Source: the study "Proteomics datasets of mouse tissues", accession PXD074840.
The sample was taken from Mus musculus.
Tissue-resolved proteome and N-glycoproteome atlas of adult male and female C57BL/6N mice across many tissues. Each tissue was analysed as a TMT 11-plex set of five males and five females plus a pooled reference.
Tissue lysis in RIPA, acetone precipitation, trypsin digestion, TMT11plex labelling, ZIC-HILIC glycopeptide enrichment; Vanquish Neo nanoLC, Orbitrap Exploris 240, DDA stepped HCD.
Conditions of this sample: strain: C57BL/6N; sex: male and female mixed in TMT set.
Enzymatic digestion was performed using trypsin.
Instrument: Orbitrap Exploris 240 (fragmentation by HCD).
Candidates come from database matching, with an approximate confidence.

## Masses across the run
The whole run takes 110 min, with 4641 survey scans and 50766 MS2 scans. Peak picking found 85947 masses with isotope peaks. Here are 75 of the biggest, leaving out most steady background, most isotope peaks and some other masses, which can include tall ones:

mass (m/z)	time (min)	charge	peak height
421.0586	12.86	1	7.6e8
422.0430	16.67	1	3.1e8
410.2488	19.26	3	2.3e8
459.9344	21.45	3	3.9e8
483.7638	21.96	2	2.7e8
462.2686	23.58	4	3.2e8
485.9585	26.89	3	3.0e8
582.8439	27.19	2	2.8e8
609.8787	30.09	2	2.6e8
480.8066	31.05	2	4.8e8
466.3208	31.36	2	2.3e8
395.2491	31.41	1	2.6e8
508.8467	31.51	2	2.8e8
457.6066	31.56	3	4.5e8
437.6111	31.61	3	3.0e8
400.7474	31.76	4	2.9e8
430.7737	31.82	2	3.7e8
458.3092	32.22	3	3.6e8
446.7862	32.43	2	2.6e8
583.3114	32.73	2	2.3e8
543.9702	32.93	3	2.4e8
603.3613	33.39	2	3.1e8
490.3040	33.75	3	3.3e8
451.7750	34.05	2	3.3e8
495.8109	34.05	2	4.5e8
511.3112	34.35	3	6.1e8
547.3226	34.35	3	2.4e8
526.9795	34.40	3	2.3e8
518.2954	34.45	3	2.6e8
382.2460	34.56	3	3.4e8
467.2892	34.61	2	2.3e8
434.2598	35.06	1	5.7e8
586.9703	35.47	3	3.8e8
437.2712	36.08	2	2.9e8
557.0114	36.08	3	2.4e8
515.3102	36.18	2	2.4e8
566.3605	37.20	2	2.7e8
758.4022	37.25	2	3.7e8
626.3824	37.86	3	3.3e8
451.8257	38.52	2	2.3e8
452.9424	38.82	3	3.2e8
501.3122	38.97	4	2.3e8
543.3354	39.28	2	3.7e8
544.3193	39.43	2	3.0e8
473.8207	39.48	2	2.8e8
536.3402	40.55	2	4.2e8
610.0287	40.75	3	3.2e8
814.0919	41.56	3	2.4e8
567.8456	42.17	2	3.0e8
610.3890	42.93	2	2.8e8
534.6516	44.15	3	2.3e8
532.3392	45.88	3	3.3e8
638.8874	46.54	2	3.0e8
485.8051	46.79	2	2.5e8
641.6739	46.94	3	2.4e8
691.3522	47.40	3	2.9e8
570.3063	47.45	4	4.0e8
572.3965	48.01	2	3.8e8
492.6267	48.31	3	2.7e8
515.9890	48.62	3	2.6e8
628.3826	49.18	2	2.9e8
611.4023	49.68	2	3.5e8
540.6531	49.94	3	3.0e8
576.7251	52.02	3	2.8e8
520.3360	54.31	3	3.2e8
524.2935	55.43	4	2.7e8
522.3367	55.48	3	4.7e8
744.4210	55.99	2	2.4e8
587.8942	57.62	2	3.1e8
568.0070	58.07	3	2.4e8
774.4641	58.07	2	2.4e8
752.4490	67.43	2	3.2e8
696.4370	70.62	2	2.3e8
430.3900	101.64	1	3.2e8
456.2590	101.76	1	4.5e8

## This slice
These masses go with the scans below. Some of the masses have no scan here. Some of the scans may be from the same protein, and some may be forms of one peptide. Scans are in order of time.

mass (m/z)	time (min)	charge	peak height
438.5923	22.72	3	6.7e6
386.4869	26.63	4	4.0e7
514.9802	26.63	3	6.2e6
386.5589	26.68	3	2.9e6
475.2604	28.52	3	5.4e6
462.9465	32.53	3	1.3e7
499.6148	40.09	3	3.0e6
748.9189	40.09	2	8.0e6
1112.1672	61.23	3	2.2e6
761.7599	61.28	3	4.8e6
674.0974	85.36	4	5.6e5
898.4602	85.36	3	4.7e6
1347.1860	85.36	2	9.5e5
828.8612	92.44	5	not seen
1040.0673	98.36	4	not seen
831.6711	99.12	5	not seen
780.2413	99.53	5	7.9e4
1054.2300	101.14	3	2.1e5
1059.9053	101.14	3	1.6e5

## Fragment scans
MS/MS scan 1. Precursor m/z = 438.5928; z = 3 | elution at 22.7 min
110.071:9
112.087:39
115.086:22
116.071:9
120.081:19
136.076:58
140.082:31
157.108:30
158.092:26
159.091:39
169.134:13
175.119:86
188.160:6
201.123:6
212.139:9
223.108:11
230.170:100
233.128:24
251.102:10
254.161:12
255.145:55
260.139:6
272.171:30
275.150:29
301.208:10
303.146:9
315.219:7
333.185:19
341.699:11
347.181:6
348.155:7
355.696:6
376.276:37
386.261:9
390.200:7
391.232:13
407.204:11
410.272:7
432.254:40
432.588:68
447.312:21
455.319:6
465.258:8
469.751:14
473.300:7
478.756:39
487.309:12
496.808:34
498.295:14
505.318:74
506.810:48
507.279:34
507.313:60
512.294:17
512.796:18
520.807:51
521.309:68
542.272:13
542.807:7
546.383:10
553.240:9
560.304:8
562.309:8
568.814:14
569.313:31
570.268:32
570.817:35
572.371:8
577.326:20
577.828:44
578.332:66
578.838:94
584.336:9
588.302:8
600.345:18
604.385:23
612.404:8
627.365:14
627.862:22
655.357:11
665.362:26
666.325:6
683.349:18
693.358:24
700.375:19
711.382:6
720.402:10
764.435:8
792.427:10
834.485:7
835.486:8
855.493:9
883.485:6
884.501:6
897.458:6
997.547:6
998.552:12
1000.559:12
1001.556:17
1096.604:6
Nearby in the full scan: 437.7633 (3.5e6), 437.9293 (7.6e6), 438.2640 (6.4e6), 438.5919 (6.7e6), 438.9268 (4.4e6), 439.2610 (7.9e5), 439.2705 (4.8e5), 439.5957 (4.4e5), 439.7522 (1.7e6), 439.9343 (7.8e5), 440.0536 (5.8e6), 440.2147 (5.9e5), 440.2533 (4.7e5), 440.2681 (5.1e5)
Explained peaks:
mz,ion
376.276,y1+
505.318,y2+
604.385,y3+
1001.556,y7+
157.108,b2++
355.696,b6++
469.751,b8++
487.309,y2-H2O+
570.817,y8-NH3++
507.279,b5-NH3+
693.358,b6-NH3+
347.181,b6-NH3++
792.427,b7-NH3+
432.588,precursor-H2O+++
112.087,imm. R-NH3
159.091,imm. W
230.170,tag ion
Candidate peptides:
  RRPGGWVEK(+229.16) (0.95)
Source protein: Sodium/potassium-transporting ATPase subunit alpha-1 (Atp1a1, Q8VDN2)

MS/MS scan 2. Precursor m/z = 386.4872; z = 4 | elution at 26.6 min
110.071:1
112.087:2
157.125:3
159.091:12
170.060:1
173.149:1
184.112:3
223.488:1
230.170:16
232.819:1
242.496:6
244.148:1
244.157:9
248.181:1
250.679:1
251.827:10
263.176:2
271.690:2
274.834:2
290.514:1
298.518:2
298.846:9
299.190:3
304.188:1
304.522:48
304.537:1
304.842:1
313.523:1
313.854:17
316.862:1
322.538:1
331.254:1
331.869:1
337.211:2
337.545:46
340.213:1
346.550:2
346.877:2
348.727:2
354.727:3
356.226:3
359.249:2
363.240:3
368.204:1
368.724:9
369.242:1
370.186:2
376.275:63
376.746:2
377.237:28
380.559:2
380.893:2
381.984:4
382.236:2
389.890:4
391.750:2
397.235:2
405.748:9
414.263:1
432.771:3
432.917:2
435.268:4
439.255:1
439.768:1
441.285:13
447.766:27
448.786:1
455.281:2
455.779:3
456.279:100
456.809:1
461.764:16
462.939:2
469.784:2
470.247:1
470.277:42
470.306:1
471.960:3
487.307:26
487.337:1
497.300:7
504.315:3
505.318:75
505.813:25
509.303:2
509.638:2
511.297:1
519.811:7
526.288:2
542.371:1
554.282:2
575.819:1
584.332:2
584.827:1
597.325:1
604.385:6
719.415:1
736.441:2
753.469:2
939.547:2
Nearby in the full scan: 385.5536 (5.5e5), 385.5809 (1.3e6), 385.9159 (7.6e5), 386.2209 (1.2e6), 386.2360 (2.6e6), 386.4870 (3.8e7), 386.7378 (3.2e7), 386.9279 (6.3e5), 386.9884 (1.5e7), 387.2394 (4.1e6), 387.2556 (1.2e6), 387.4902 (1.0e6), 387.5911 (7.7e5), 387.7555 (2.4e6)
Compared with scan 1, the neutral mass is about 229.16 Da heavier. Shared peaks include scan 1's y1+, y2+ and y3+. Moved by the same mass, divided by the ion's charge: scan 1's b2++ to 271.690, b6++ to 470.277, b8++ to 584.332.
Explained peaks:
mz,ion
376.275,y1+
505.318,y2+
604.385,y3+
542.371,b2+
271.690,b2++
348.727,b4++
232.819,b4+++
753.469,b5+
377.237,b5++
251.827,b5+++
939.547,b6+
470.277,b6++
313.854,b6+++
519.811,b7++
346.877,b7+++
584.332,b8++
389.890,b8+++
359.249,y1-NH3+
487.307,y2-H2O+
244.157,y2-H2O++
263.176,b2-NH3++
340.213,b4-NH3++
736.441,b5-NH3+
368.724,b5-NH3++
461.764,b6-NH3++
511.297,b7-NH3++
575.819,b8-NH3++
381.984,precursor-H2O++++
368.204,int. RPGG
112.087,imm. R-NH3
159.091,imm. W
230.170,tag ion
382.236,precursor-H2O++++ iso1
Candidate peptides:
  (+229.16)-RRPGGWVEK(+229.16) (0.99)
Source protein: Sodium/potassium-transporting ATPase subunit alpha-1 (Atp1a1, Q8VDN2)

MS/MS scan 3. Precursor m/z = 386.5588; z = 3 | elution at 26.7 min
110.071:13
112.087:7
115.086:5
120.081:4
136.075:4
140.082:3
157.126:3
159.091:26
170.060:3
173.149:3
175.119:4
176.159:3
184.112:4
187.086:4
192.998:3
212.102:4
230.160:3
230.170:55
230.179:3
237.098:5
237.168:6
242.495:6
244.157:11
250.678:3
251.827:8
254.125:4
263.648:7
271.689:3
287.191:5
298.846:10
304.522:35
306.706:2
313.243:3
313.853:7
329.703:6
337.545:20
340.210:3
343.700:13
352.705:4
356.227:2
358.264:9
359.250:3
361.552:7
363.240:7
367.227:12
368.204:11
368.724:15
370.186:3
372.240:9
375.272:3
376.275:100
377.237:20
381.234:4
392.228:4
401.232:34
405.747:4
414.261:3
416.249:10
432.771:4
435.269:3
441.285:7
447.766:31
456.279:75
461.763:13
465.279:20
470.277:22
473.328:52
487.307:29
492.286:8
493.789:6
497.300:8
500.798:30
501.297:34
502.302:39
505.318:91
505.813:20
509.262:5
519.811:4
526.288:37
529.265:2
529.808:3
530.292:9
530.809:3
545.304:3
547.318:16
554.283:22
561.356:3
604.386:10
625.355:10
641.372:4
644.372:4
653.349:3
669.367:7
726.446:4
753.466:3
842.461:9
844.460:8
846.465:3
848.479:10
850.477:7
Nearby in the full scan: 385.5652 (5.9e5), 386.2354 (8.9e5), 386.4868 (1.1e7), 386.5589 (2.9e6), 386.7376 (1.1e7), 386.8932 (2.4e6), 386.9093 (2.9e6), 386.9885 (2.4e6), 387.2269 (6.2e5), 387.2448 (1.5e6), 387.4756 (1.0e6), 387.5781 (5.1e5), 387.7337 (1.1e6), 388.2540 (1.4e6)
Relative to scan 1, the neutral mass is about 156.10 Da lighter. The peaks in common include scan 1's y1+, y2+ and y3+.
Explained peaks:
mz,ion
376.275,y1+
505.318,y2+
604.386,y3+
368.204,b4+
554.283,b5+
653.349,b6+
358.264,y1-H2O+
359.250,y1-NH3+
487.307,y2-H2O+
244.157,y2-H2O++
340.210,a4+
526.288,a5+
625.355,a6+
212.102,int. PGG
112.087,imm. R-NH3
159.091,imm. W
230.170,tag ion
Candidate peptides:
  RPGGWVEK(+229.16) (0.95)
Source protein: Sodium/potassium-transporting ATPase subunit alpha-1 (Atp1a1, Q8VDN2)

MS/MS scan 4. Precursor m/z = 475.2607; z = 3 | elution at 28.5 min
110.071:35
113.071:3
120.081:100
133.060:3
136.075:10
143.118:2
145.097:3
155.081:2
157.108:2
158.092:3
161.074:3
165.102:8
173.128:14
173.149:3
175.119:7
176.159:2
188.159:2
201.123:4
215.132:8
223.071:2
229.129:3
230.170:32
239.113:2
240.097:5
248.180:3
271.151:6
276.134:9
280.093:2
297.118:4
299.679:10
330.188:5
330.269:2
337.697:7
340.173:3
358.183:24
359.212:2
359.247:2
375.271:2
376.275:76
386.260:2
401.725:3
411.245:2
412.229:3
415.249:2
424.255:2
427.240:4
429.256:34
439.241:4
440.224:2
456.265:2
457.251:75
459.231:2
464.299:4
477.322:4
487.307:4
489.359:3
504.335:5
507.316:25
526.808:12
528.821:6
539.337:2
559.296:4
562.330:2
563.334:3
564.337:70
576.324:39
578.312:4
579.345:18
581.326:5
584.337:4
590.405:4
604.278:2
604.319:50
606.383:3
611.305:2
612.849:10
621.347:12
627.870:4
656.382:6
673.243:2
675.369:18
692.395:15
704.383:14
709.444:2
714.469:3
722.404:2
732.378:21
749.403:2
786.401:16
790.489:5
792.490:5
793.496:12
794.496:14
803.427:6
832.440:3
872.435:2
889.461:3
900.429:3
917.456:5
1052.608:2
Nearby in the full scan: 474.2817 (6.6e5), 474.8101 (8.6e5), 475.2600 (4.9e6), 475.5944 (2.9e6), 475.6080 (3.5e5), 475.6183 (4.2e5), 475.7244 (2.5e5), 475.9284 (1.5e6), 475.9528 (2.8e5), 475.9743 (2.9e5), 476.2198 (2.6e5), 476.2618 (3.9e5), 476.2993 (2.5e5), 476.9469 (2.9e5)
Explained peaks:
mz,ion
376.275,y1+
507.316,y2+
564.337,y3+
692.395,y4+
271.151,b2+
358.183,b3+
457.251,b4+
229.129,b4++
604.319,b5+
732.378,b6+
917.456,b8+
459.231,b8++
359.247,y1-NH3+
675.369,y4-NH3+
803.427,y5-NH3+
340.173,b3-H2O+
439.241,b4-H2O+
440.224,b4-NH3+
900.429,b8-NH3+
330.188,a3+
429.256,a4+
576.324,a5+
704.383,a6+
889.461,a8+
276.134,int. FQ
120.081,imm. F
230.170,tag ion
Candidate peptides:
  RNSVFQQGMK(+229.16) (0.99)
Source protein: Sodium/potassium-transporting ATPase subunit alpha-1 (Atp1a1, Q8VDN2) (or a close relative)

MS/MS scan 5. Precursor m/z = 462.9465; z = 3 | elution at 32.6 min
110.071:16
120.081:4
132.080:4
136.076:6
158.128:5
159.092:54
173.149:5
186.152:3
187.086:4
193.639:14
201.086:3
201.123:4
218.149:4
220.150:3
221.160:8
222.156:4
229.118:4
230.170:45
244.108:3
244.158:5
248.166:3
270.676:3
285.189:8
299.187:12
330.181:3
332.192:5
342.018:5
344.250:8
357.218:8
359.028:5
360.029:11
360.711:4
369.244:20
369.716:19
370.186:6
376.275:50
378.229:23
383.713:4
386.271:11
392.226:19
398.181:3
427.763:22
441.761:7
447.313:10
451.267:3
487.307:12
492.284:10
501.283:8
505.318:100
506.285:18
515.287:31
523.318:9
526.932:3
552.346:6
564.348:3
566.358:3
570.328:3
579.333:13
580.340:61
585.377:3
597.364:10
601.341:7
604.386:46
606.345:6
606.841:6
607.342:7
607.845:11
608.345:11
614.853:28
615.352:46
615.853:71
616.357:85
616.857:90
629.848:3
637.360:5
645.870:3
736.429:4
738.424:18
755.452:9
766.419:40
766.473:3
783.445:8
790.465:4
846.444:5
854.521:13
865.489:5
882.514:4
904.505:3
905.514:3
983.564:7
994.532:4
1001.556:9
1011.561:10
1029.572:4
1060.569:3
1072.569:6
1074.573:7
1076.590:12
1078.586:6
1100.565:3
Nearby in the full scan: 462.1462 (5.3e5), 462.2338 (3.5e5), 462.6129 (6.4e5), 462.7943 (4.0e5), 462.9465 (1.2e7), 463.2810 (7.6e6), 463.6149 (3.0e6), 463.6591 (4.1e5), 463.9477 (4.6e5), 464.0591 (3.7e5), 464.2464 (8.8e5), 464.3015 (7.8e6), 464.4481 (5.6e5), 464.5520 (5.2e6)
Compared with scan 3, this peptide measures about 229.16 Da heavier. The peaks in common include scan 3's y1+, y2+ and y3+. Moved by the same mass: scan 3's b4+ to 597.364, b5+ to 783.445, b6+ to 882.514.
Explained peaks:
mz,ion
376.275,y1+
505.318,y2+
604.386,y3+
790.465,y4+
904.505,y6+
1001.556,y7+
501.283,y7++
386.271,b1+
193.639,b1++
270.676,b3++
597.364,b4+
299.187,b4++
783.445,b5+
392.226,b5++
882.514,b6+
441.761,b6++
1011.561,b7+
506.285,b7++
487.307,y2-H2O+
244.158,y2-H2O++
492.284,y7-H2O++
523.318,b3-NH3+
580.340,b4-NH3+
766.419,b5-NH3+
383.713,b5-NH3++
865.489,b6-NH3+
994.532,b7-NH3+
755.452,a5+
854.521,a6+
983.564,a7+
398.181,int. PGGW
159.092,imm. W
230.170,tag ion
905.514,y6+ iso1
Candidate peptides:
  (+229.16)-RPGGWVEK(+229.16) (0.99)
Source protein: Sodium/potassium-transporting ATPase subunit alpha-1 (Atp1a1, Q8VDN2)

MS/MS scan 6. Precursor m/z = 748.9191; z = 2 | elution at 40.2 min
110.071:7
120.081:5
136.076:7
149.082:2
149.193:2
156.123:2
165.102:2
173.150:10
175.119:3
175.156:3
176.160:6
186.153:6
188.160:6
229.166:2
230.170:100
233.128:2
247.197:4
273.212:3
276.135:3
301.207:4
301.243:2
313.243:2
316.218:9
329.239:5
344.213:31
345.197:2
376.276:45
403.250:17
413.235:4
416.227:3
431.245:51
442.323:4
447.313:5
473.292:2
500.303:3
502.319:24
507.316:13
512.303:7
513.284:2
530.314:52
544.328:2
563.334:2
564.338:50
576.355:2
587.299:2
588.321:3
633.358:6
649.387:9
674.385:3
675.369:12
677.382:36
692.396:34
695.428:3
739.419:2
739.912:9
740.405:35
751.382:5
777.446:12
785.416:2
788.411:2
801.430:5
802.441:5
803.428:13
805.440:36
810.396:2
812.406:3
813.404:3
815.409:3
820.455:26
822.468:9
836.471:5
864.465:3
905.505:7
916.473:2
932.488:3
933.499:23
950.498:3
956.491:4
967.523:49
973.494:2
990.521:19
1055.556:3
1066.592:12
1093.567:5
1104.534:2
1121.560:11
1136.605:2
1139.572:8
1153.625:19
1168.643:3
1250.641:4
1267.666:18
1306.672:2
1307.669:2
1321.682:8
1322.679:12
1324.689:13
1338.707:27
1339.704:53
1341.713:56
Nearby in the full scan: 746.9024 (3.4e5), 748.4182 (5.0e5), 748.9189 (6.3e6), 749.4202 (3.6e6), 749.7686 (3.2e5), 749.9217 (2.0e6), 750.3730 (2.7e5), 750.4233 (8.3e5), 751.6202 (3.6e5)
Relative to scan 4, this peptide measures about 73.06 Da heavier. The peaks in common include that scan's y1+, y2+, y3+ and y4+. Moved by the same mass: scan 4's b2+ to 344.213 (b1+ here), b3+ to 431.245 (b2+ here), b4+ to 530.314 (b3+ here), b5+ to 677.382 (b4+ here), b6+ to 805.440 (b5+ here).
Explained peaks:
mz,ion
376.276,y1+
507.316,y2+
564.338,y3+
692.396,y4+
820.455,y5+
967.523,y6+
1066.592,y7+
1153.625,y8+
344.213,b1+
431.245,b2+
530.314,b3+
677.382,b4+
805.440,b5+
933.499,b6+
990.521,b7+
1121.560,b8+
674.385,y4-H2O+
675.369,y4-NH3+
803.428,y5-NH3+
950.498,y6-NH3+
1136.605,y8-NH3+
413.235,b2-H2O+
512.303,b3-H2O+
513.284,b3-NH3+
788.411,b5-NH3+
916.473,b6-NH3+
973.494,b7-NH3+
1104.534,b8-NH3+
316.218,a1+
403.250,a2+
502.319,a3+
649.387,a4+
777.446,a5+
905.505,a6+
1093.567,a8+
739.912,precursor-H2O++
740.405,precursor-NH3++
276.135,int. FQ
120.081,imm. F
230.170,tag ion
Candidate peptides:
  (+229.16)-NSVFQQGMK(+229.16) (0.99)
Source protein: Sodium/potassium-transporting ATPase subunit alpha-1 (Atp1a1, Q8VDN2) (or a close relative)

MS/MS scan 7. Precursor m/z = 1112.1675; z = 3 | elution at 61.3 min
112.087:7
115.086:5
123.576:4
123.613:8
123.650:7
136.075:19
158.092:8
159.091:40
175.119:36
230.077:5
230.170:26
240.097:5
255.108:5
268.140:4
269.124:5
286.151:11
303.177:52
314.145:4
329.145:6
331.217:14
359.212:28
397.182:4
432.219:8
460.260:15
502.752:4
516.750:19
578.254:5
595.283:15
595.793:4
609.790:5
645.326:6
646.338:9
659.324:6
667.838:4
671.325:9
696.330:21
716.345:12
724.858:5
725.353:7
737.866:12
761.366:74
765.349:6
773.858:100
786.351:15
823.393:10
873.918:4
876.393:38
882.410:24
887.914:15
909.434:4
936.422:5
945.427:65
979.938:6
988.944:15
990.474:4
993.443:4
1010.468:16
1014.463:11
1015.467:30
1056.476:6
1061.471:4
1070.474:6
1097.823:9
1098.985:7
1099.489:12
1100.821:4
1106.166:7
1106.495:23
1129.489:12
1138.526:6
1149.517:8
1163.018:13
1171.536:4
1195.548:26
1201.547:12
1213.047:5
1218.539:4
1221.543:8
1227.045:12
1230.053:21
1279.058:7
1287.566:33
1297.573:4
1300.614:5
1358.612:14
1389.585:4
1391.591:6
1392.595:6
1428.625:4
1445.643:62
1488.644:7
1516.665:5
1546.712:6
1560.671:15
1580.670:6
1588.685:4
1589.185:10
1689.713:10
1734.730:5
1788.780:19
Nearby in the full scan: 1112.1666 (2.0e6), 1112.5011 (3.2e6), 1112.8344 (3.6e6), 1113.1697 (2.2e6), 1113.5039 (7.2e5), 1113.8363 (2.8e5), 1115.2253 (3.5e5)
Explained peaks:
mz,ion
175.119,y1+
303.177,y2+
432.219,y3+
595.283,y4+
696.330,y5+
882.410,y6+
1010.468,y7+
1138.526,y8+
1195.548,y9+
1358.612,y10+
1445.643,y11+
1560.671,y12+
1689.713,y13+
1788.780,y14+
1230.053,y19++
1287.566,y20++
1488.644,y23++
359.212,b1+
460.260,b2+
646.338,b3+
761.366,b4+
876.393,b5+
516.750,b6++
609.790,b7++
659.324,b8++
716.345,b9++
1546.712,b10+
773.858,b10++
823.393,b11++
887.914,b12++
945.427,b13++
988.944,b14++
1070.474,b15++
1098.985,b16++
1163.018,b17++
1227.045,b18++
1516.665,b22++
158.092,y1-NH3+
286.151,y2-NH3+
578.254,y4-NH3+
993.443,y7-NH3+
1428.625,y11-NH3+
1221.543,y19-NH3++
1279.058,y20-NH3++
1015.467,b6-NH3+
1201.547,b7-NH3+
1300.614,b8-NH3+
765.349,b10-NH3++
936.422,b13-H2O++
979.938,b14-H2O++
1061.471,b15-H2O++
1218.539,b18-NH3++
331.217,a1+
1106.166,precursor-H2O+++
1106.495,precursor-NH3+++
230.077,int. ND
314.145,int. GQQ
329.145,int. VND
112.087,imm. R-NH3
136.075,imm. Y
159.091,imm. W
230.170,tag ion
1099.489,b16++ iso1
Candidate peptides:
  (+229.16)-ETWDDRWVNDVEDSYGQQWTYEQR (0.99)
Source protein: Sodium/potassium-transporting ATPase subunit alpha-1 (Atp1a1, Q8VDN2)

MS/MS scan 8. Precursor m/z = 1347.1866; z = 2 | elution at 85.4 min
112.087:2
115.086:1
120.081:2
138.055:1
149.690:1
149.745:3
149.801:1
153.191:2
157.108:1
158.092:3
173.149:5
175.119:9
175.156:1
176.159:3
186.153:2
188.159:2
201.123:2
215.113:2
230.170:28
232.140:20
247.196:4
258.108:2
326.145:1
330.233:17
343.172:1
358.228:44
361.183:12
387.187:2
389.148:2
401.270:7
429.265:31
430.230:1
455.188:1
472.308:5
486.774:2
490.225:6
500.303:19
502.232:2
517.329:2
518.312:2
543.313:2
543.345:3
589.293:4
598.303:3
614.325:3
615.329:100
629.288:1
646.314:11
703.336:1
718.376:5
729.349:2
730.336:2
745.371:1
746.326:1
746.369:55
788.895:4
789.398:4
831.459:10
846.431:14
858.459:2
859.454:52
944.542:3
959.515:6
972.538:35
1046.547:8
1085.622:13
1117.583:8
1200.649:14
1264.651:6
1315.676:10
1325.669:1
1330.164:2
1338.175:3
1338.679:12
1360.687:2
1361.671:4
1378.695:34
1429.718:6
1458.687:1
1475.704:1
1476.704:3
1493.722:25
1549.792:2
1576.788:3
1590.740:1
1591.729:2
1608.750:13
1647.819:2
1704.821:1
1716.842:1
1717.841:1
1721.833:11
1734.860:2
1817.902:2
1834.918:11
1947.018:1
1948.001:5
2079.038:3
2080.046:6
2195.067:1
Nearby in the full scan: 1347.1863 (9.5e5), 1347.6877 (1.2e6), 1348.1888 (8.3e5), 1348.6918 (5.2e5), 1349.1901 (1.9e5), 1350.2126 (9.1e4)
Explained peaks:
mz,ion
175.119,y1+
232.140,y2+
361.183,y3+
490.225,y4+
589.293,y5+
646.314,y6+
846.431,y8+
959.515,y9+
1046.547,y10+
1117.583,y11+
1264.651,y12+
1378.695,y13+
1493.722,y14+
1608.750,y15+
1721.833,y16+
1834.918,y17+
1948.001,y18+
2079.038,y19+
358.228,b1+
429.265,b2+
500.303,b3+
615.329,b4+
746.369,b5+
859.454,b6+
972.538,b7+
1085.622,b8+
1200.649,b9+
1315.676,b10+
1429.718,b11+
1576.788,b12+
1647.819,b13+
1734.860,b14+
1947.018,b16+
157.108,y1-H2O+
158.092,y1-NH3+
215.113,y2-NH3+
343.172,y3-H2O+
629.288,y6-NH3+
730.336,y7-NH3+
1360.687,y13-H2O+
1361.671,y13-NH3+
1475.704,y14-H2O+
1476.704,y14-NH3+
1590.740,y15-H2O+
1591.729,y15-NH3+
1817.902,y17-NH3+
598.303,b4-NH3+
729.349,b5-NH3+
1716.842,b14-H2O+
1717.841,b14-NH3+
330.233,a1+
401.270,a2+
472.308,a3+
718.376,a5+
831.459,a6+
944.542,a7+
1338.175,precursor-H2O++
1338.679,precursor-NH3++
201.123,int. SI
258.108,int. AAD
387.187,int. TGVE
389.148,int. AADM
112.087,imm. R-NH3
120.081,imm. F
230.170,tag ion
2080.046,y19+ iso1
Candidate peptides:
  (+229.16)-QAADMILLDDNFASIVTGVEEGR (0.99)
Source protein: Sodium/potassium-transporting ATPase subunit alpha-1 (Atp1a1, Q8VDN2) (or a close relative)

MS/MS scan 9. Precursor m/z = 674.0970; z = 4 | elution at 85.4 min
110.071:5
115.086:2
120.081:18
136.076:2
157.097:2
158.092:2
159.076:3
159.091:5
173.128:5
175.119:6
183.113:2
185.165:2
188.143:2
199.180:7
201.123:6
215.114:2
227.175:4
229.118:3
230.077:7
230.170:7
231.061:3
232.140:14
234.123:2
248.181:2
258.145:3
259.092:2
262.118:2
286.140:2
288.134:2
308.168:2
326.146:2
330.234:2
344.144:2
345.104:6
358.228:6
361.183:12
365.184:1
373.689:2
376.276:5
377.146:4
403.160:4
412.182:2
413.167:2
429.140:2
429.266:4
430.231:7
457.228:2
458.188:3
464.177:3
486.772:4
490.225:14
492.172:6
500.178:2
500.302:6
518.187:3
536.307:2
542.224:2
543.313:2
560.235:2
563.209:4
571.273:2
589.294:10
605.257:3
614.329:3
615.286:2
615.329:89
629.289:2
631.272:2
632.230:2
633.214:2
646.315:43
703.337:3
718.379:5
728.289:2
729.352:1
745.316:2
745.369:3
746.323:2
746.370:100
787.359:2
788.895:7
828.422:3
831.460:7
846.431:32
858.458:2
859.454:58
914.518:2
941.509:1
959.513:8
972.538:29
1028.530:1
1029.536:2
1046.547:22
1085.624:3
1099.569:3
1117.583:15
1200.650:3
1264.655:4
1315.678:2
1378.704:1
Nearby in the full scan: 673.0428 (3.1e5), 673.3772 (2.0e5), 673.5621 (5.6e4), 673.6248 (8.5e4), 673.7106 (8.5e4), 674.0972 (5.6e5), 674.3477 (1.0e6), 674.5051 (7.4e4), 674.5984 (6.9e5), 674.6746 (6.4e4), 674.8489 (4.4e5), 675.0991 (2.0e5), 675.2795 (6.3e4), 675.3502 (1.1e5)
The same neutral mass as scan 8, at another charge and at about the same time. The peaks in common include scan 8's y5+, y6+, y8+, y9+, y10+, y11+, y12+ and y13+.
Explained peaks:
mz,ion
175.119,y1+
232.140,y2+
361.183,y3+
490.225,y4+
589.294,y5+
646.315,y6+
846.431,y8+
959.513,y9+
1046.547,y10+
1117.583,y11+
1264.655,y12+
1378.704,y13+
358.228,b1+
429.266,b2+
500.302,b3+
615.329,b4+
746.370,b5+
859.454,b6+
972.538,b7+
1085.624,b8+
1200.650,b9+
1315.678,b10+
158.092,y1-NH3+
215.114,y2-NH3+
629.289,y6-NH3+
365.184,y7-H2O++
828.422,y8-H2O+
941.509,y9-H2O+
1028.530,y10-H2O+
1099.569,y11-H2O+
330.234,a1+
718.379,a5+
831.460,a6+
157.097,int. GV
159.076,int. AS
173.128,int. SI-CO
183.113,int. SI-H2O
199.180,int. IL-CO
201.123,int. SI
227.175,int. IL
229.118,int. LD
230.077,int. DN
231.061,int. DD
234.123,int. NF-CO
258.145,int. VTG
259.092,int. EE
262.118,int. NF
286.140,int. GVE
344.144,int. LDD
345.104,int. DDN
377.146,int. DNF
457.228,int. LLDD
458.188,int. LDDN
492.172,int. DDNF
120.081,imm. F
230.170,tag ion
1029.536,y10-H2O+ iso1
Candidate peptides:
  (+229.16)-QAADMILLDDNFASIVTGVEEGR (0.99)
Source protein: Sodium/potassium-transporting ATPase subunit alpha-1 (Atp1a1, Q8VDN2) (or a close relative)

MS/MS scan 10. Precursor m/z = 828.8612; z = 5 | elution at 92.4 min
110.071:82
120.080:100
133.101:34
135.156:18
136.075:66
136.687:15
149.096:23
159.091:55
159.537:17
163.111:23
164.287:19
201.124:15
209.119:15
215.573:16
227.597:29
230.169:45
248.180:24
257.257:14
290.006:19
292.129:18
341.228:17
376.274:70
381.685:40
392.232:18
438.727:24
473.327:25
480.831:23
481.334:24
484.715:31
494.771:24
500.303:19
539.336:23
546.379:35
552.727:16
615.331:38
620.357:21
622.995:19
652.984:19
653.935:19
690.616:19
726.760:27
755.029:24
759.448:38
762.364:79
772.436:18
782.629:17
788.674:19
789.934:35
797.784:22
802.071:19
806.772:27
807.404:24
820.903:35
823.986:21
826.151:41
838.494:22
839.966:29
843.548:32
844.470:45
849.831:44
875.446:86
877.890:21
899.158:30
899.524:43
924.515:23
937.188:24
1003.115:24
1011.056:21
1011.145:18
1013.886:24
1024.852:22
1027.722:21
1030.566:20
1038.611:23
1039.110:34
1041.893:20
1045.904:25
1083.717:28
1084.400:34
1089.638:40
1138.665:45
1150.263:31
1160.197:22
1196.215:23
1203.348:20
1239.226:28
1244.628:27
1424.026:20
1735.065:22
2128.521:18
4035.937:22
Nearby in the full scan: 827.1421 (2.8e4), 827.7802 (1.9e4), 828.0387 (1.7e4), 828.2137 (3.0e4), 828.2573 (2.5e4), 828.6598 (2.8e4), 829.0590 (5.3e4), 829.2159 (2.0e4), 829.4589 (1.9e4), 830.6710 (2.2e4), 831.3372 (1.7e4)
Explained peaks:
mz,ion
376.274,y1+
480.831,y4++
1038.611,y14++
1138.665,y16++
759.448,y16+++
826.151,y18+++
849.831,y19+++
500.303,b3+
615.331,b4+
762.364,b5+
875.446,b6+
120.080,imm. F
230.169,tag ion
481.334,y4++ iso1
1039.110,y14++ iso1
Candidate peptides:
  (+229.16)-QAADM(+15.99)ILLDDNFASIVTGVEEGRLIFDNLK(+229.16)K(+229.16) isolated at M+1 (0.90)
Source protein: Sodium/potassium-transporting ATPase subunit alpha-1 (Atp1a1, Q8VDN2) (or a close relative)

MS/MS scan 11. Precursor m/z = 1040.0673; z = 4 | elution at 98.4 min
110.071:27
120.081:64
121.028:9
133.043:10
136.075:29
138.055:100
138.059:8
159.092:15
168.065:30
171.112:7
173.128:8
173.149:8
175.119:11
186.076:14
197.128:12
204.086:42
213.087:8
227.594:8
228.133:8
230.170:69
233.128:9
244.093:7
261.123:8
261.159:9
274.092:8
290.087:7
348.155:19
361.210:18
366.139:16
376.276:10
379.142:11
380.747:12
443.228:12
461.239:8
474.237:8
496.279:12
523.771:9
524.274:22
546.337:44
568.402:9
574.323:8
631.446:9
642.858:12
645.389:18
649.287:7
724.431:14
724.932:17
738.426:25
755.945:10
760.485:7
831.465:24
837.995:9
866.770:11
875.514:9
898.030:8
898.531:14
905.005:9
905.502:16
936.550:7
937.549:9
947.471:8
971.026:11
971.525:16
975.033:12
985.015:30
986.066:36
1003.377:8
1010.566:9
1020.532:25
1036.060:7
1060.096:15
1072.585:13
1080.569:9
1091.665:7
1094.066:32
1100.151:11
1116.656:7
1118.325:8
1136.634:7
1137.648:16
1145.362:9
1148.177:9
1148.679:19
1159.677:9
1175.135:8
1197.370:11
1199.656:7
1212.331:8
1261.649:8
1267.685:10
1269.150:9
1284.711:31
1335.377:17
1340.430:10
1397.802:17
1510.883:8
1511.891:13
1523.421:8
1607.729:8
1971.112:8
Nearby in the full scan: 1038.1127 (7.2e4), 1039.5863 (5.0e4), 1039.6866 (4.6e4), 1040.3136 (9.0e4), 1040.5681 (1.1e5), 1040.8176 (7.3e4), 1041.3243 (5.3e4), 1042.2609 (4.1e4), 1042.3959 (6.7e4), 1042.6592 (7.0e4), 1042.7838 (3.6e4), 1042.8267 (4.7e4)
Explained peaks:
mz,ion
376.276,y1+
631.446,y3+
760.485,y4+
380.747,y4++
875.514,y5+
1137.648,y7+
1284.711,y8+
642.858,y8++
1397.802,y9+
1510.883,y10+
755.945,y10++
1971.112,y14+
986.066,y14++
1175.135,y17++
361.210,b1+
524.274,b2+
1091.665,b5+
546.337,b5++
645.389,b7++
738.426,b8++
831.465,b9++
905.005,b10++
985.015,b11++
1020.532,b12++
1094.066,b13++
1267.685,y8-NH3+
496.279,a2+
348.155,int. PYS
379.142,int. FC(+57.02)A
461.239,int. PYSL
568.402,int. PLK(+229.16)
574.323,int. PYSLL
120.081,imm. F
133.043,imm. C(cam)
136.075,imm. Y
159.092,imm. W
230.170,tag ion
905.502,b10++ iso1
1511.891,y10+ iso1
Candidate peptides:
  (+229.16)-MYPLK(+229.16)PTWWFC(+57.02)AFPYSLLIFVYDEVRK(+229.16) (0.99)
Source protein: Sodium/potassium-transporting ATPase subunit alpha-1 (Atp1a1, Q8VDN2)

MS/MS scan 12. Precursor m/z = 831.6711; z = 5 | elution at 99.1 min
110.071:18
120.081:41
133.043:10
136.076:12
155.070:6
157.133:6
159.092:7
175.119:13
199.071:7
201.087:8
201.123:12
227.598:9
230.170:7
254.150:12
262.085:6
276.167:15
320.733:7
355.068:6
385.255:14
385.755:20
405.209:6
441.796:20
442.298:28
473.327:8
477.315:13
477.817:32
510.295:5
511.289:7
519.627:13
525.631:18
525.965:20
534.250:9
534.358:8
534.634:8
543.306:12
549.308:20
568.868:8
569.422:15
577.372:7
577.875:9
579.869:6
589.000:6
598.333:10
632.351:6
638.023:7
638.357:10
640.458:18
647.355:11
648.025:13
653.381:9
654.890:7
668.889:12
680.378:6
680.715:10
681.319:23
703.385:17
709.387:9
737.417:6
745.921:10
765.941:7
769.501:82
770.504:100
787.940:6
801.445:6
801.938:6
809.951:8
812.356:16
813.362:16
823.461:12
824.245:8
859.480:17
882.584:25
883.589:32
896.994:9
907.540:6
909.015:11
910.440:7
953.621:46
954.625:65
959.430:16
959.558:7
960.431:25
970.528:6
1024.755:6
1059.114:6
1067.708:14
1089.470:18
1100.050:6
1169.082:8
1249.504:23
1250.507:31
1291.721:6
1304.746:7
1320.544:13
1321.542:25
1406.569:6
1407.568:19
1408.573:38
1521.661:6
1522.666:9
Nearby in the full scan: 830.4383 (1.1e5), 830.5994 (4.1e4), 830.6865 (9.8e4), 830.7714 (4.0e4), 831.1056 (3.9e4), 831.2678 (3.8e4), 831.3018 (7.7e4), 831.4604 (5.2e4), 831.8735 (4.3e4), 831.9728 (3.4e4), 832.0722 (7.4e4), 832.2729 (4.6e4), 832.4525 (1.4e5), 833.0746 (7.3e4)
Explained peaks:
mz,ion
175.119,y1+
276.167,y2+
1304.746,y9+
745.921,y10++
809.951,y11++
859.480,y12++
909.015,y13++
668.889,b7++
737.417,b8++
787.940,b9++
525.631,b9+++
823.461,b10++
549.308,b10+++
896.994,b11++
598.333,b11+++
970.528,b12++
647.355,b12+++
680.378,b13+++
709.387,b14+++
579.869,b6-H2O++
110.071,imm. H
120.081,imm. F
133.043,imm. C(cam)
159.092,imm. W
230.170,tag ion
525.965,b9+++ iso1
680.715,b13+++ iso1
Candidate peptides:
  (+229.16)-K(+229.16)IVEFTC(+57.02)HTAFFVSIVVVQWADLVIC(+57.02)K(+229.16)TR (0.99)
Source protein: Sodium/potassium-transporting ATPase subunit alpha-1 (Atp1a1, Q8VDN2)

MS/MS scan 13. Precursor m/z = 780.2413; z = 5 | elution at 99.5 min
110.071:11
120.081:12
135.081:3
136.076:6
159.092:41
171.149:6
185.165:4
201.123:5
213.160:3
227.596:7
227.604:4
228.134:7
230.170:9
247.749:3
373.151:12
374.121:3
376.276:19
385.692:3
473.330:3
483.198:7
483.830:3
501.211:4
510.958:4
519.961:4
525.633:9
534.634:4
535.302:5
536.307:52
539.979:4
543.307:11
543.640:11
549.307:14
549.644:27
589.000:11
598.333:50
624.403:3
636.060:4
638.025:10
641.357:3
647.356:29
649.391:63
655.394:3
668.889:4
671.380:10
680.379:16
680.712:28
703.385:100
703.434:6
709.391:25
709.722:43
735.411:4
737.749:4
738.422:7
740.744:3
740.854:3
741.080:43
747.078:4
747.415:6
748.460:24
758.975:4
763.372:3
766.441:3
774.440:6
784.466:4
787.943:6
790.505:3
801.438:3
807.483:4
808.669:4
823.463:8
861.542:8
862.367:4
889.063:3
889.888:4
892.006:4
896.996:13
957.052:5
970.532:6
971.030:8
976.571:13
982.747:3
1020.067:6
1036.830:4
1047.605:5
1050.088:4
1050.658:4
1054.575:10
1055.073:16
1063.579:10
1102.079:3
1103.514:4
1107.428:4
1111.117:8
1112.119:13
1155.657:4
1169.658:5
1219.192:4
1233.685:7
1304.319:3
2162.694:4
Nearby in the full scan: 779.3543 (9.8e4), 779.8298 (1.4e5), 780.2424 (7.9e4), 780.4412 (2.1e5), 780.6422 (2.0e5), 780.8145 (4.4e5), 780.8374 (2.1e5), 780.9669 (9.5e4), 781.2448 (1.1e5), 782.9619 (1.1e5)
Against scan 12, the neutral mass is about 257.15 Da lighter. Recurring here: that scan's b10++, b10+++, b11++, b11+++, b12++, b12+++, b13+++ and b14+++. Moved by the same mass: scan 12's y9+ to 1047.605 (y7+ here).
Explained peaks:
mz,ion
376.276,y1+
536.307,y2+
649.391,y3+
748.460,y4+
861.542,y5+
976.571,y6+
1047.605,y7+
1233.685,y8+
668.889,b7++
787.943,b9++
525.633,b9+++
823.463,b10++
549.307,b10+++
896.996,b11++
598.333,b11+++
970.532,b12++
647.356,b12+++
1020.067,b13++
680.379,b13+++
1063.579,b14++
709.391,b14+++
747.078,b15+++
1169.658,b16++
1219.192,b17++
1054.575,b14-H2O++
1055.073,b14-NH3++
1111.117,b15-H2O++
185.165,int. IV-CO
201.123,int. SI
213.160,int. IV
228.134,int. VQ
373.151,int. WAD
501.211,int. QWAD
110.071,imm. H
120.081,imm. F
159.092,imm. W
230.170,tag ion
549.644,b10+++ iso1
680.712,b13+++ iso1
709.722,b14+++ iso1
747.415,b15+++ iso1
971.030,b12++ iso1
Candidate peptides:
  (+229.16)-K(+229.16)IVEFTC(+57.02)HTAFFVSIVVVQWADLVIC(+57.02)K(+229.16) (0.99)
Source protein: Sodium/potassium-transporting ATPase subunit alpha-1 (Atp1a1, Q8VDN2)

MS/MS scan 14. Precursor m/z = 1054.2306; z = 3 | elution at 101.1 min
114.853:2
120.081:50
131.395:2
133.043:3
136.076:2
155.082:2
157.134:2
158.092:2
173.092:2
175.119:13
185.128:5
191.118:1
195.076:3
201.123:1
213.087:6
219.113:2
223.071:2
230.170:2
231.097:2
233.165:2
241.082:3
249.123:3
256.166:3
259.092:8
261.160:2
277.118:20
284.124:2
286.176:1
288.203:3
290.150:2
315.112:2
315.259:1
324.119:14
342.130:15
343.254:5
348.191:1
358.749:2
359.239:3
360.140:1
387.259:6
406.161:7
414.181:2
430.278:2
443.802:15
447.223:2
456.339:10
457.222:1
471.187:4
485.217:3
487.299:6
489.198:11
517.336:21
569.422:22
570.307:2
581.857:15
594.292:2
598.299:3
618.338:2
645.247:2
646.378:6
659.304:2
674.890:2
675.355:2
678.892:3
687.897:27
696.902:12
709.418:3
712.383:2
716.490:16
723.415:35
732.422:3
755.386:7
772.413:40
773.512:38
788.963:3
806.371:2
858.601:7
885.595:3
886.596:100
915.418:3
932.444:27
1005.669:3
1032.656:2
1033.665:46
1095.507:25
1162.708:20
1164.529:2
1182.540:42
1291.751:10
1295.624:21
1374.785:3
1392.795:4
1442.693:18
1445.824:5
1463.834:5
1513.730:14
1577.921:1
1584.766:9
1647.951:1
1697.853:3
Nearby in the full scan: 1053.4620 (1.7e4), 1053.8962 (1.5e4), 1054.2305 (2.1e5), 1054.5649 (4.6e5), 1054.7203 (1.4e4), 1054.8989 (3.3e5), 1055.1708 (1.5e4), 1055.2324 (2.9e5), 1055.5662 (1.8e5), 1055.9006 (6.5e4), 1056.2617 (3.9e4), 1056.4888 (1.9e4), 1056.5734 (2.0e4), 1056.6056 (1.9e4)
Explained peaks:
mz,ion
175.119,y1+
288.203,y2+
359.239,y3+
430.278,y4+
487.299,y5+
618.338,y6+
675.355,y7+
772.413,y8+
932.444,y9+
1095.507,y10+
1182.540,y11+
1295.624,y12+
1442.693,y13+
1513.730,y14+
1584.766,y15+
1697.853,y16+
343.254,b1+
456.339,b2+
569.422,b3+
716.490,b4+
773.512,b5+
886.596,b6+
1033.665,b7+
1162.708,b8+
1291.751,b9+
1392.795,b10+
1463.834,b11+
1647.951,b13+
158.092,y1-NH3+
755.386,y8-NH3+
915.418,y9-NH3+
1164.529,y11-H2O+
1374.785,b10-H2O+
1445.824,b11-H2O+
315.259,a1+
858.601,a6+
1005.669,a7+
155.082,int. PG
157.134,int. AL-CO
173.092,int. TA
185.128,int. AL
191.118,int. AF-CO
201.123,int. LS
213.087,int. ET-H2O
219.113,int. AF
231.097,int. ET
233.165,int. IF-CO
241.082,int. EE-H2O
249.123,int. FE-CO
256.166,int. ALA
259.092,int. EE
261.160,int. IF
277.118,int. FE
286.176,int. TAL
290.150,int. AAF
315.112,int. C(+57.02)PG
342.130,int. EET-H2O
348.191,int. FLS
360.140,int. EET
406.161,int. FEE
414.181,int. PGMGA
447.223,int. GLFE
485.217,int. PGMGAA
120.081,imm. F
133.043,imm. C(cam)
136.076,imm. Y
230.170,tag ion
Candidate peptides:
  (+229.16)-ILIFGLFEETALAAFLSYC(+57.02)PGMGAALR (0.99)
Source protein: Sodium/potassium-transporting ATPase subunit alpha-1 (Atp1a1, Q8VDN2)

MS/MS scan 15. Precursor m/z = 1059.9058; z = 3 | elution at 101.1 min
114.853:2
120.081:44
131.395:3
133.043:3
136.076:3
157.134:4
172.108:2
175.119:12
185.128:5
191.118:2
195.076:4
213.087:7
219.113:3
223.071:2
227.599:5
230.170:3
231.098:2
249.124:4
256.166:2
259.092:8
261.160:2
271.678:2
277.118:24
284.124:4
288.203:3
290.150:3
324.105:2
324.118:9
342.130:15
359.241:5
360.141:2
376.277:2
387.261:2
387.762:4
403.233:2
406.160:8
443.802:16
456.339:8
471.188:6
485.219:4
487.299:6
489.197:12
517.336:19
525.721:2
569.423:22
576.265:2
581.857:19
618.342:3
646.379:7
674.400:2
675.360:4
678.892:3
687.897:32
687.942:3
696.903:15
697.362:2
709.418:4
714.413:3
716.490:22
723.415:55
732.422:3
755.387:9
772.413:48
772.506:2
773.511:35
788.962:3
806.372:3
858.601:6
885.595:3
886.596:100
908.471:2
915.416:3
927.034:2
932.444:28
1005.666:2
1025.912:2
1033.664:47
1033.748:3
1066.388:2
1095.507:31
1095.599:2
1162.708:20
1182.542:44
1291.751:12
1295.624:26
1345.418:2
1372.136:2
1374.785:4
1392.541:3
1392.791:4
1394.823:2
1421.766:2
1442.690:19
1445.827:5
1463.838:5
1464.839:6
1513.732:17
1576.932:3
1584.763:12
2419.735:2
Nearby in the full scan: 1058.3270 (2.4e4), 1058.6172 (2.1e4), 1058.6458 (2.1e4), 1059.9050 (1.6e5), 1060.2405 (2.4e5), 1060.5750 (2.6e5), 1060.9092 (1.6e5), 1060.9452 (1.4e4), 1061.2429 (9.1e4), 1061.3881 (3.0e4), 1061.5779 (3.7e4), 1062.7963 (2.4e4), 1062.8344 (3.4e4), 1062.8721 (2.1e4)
Explained peaks:
mz,ion
175.119,y1+
288.203,y2+
359.241,y3+
487.299,y5+
618.342,y6+
675.360,y7+
456.339,b2+
569.423,b3+
716.490,b4+
773.511,b5+
886.596,b6+
1033.664,b7+
1162.708,b8+
1291.751,b9+
1392.791,b10+
1463.838,b11+
1576.932,b12+
1295.624,y24-H2O++
1374.785,b10-H2O+
1445.827,b11-H2O+
858.601,a6+
1005.666,a7+
256.166,int. ALA
290.150,int. AAF
342.130,int. EET-H2O
360.141,int. EET
403.233,int. LAAF
406.160,int. FEE
120.081,imm. F
133.043,imm. C(cam)
136.076,imm. Y
230.170,tag ion
1464.839,b11+ iso1
Candidate peptides:
  (+229.16)-ILIFGLFEETALAAFLSYC(+57.02)P(+15.99)GMGAALR isolated at M+1 (0.85)
Source protein: Sodium/potassium-transporting ATPase subunit alpha-1 (Atp1a1, Q8VDN2)

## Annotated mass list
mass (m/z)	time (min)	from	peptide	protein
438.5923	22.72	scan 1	RRPGGWVEK(+229.16)	Atp1a1
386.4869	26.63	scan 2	(+229.16)-RRPGGWVEK(+229.16)	Atp1a1
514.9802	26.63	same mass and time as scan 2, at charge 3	(+229.16)-RRPGGWVEK(+229.16)	Atp1a1
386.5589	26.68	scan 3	RPGGWVEK(+229.16)	Atp1a1
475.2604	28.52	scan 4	RNSVFQQGMK(+229.16)	Atp1a1 (or a close relative)
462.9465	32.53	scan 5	(+229.16)-RPGGWVEK(+229.16)	Atp1a1
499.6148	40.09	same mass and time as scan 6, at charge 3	(+229.16)-NSVFQQGMK(+229.16)	Atp1a1 (or a close relative)
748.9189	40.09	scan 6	(+229.16)-NSVFQQGMK(+229.16)	Atp1a1 (or a close relative)
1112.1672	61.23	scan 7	(+229.16)-ETWDDRWVNDVEDSYGQQWTYEQR	Atp1a1
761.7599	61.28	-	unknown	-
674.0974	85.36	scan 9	(+229.16)-QAADMILLDDNFASIVTGVEEGR	Atp1a1 (or a close relative)
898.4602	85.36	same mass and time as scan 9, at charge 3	(+229.16)-QAADMILLDDNFASIVTGVEEGR	Atp1a1 (or a close relative)
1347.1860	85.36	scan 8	(+229.16)-QAADMILLDDNFASIVTGVEEGR	Atp1a1 (or a close relative)
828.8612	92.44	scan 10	(+229.16)-QAADM(+15.99)ILLDDNFASIVTGVEEGRLIFDNLK(+229.16)K(+229.16) isolated at M+1	Atp1a1 (or a close relative)
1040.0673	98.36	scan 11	(+229.16)-MYPLK(+229.16)PTWWFC(+57.02)AFPYSLLIFVYDEVRK(+229.16)	Atp1a1
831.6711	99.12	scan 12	(+229.16)-K(+229.16)IVEFTC(+57.02)HTAFFVSIVVVQWADLVIC(+57.02)K(+229.16)TR	Atp1a1
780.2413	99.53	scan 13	(+229.16)-K(+229.16)IVEFTC(+57.02)HTAFFVSIVVVQWADLVIC(+57.02)K(+229.16)	Atp1a1
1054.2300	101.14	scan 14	(+229.16)-ILIFGLFEETALAAFLSYC(+57.02)PGMGAALR	Atp1a1
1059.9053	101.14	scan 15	(+229.16)-ILIFGLFEETALAAFLSYC(+57.02)P(+15.99)GMGAALR isolated at M+1	Atp1a1

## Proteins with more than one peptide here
- Scans 1, 2, 3, 4, 5, 6, 7, 8, 9, 10, 11, 12, 13, 14 and 15: 11 peptides of Sodium/potassium-transporting ATPase subunit alpha-1 (Atp1a1, Q8VDN2). These scans cover residues 744-774, 888-950, 953-1006 and 1011-1019 of its 1023 residues. 4 of the peptides could also come from a close relative.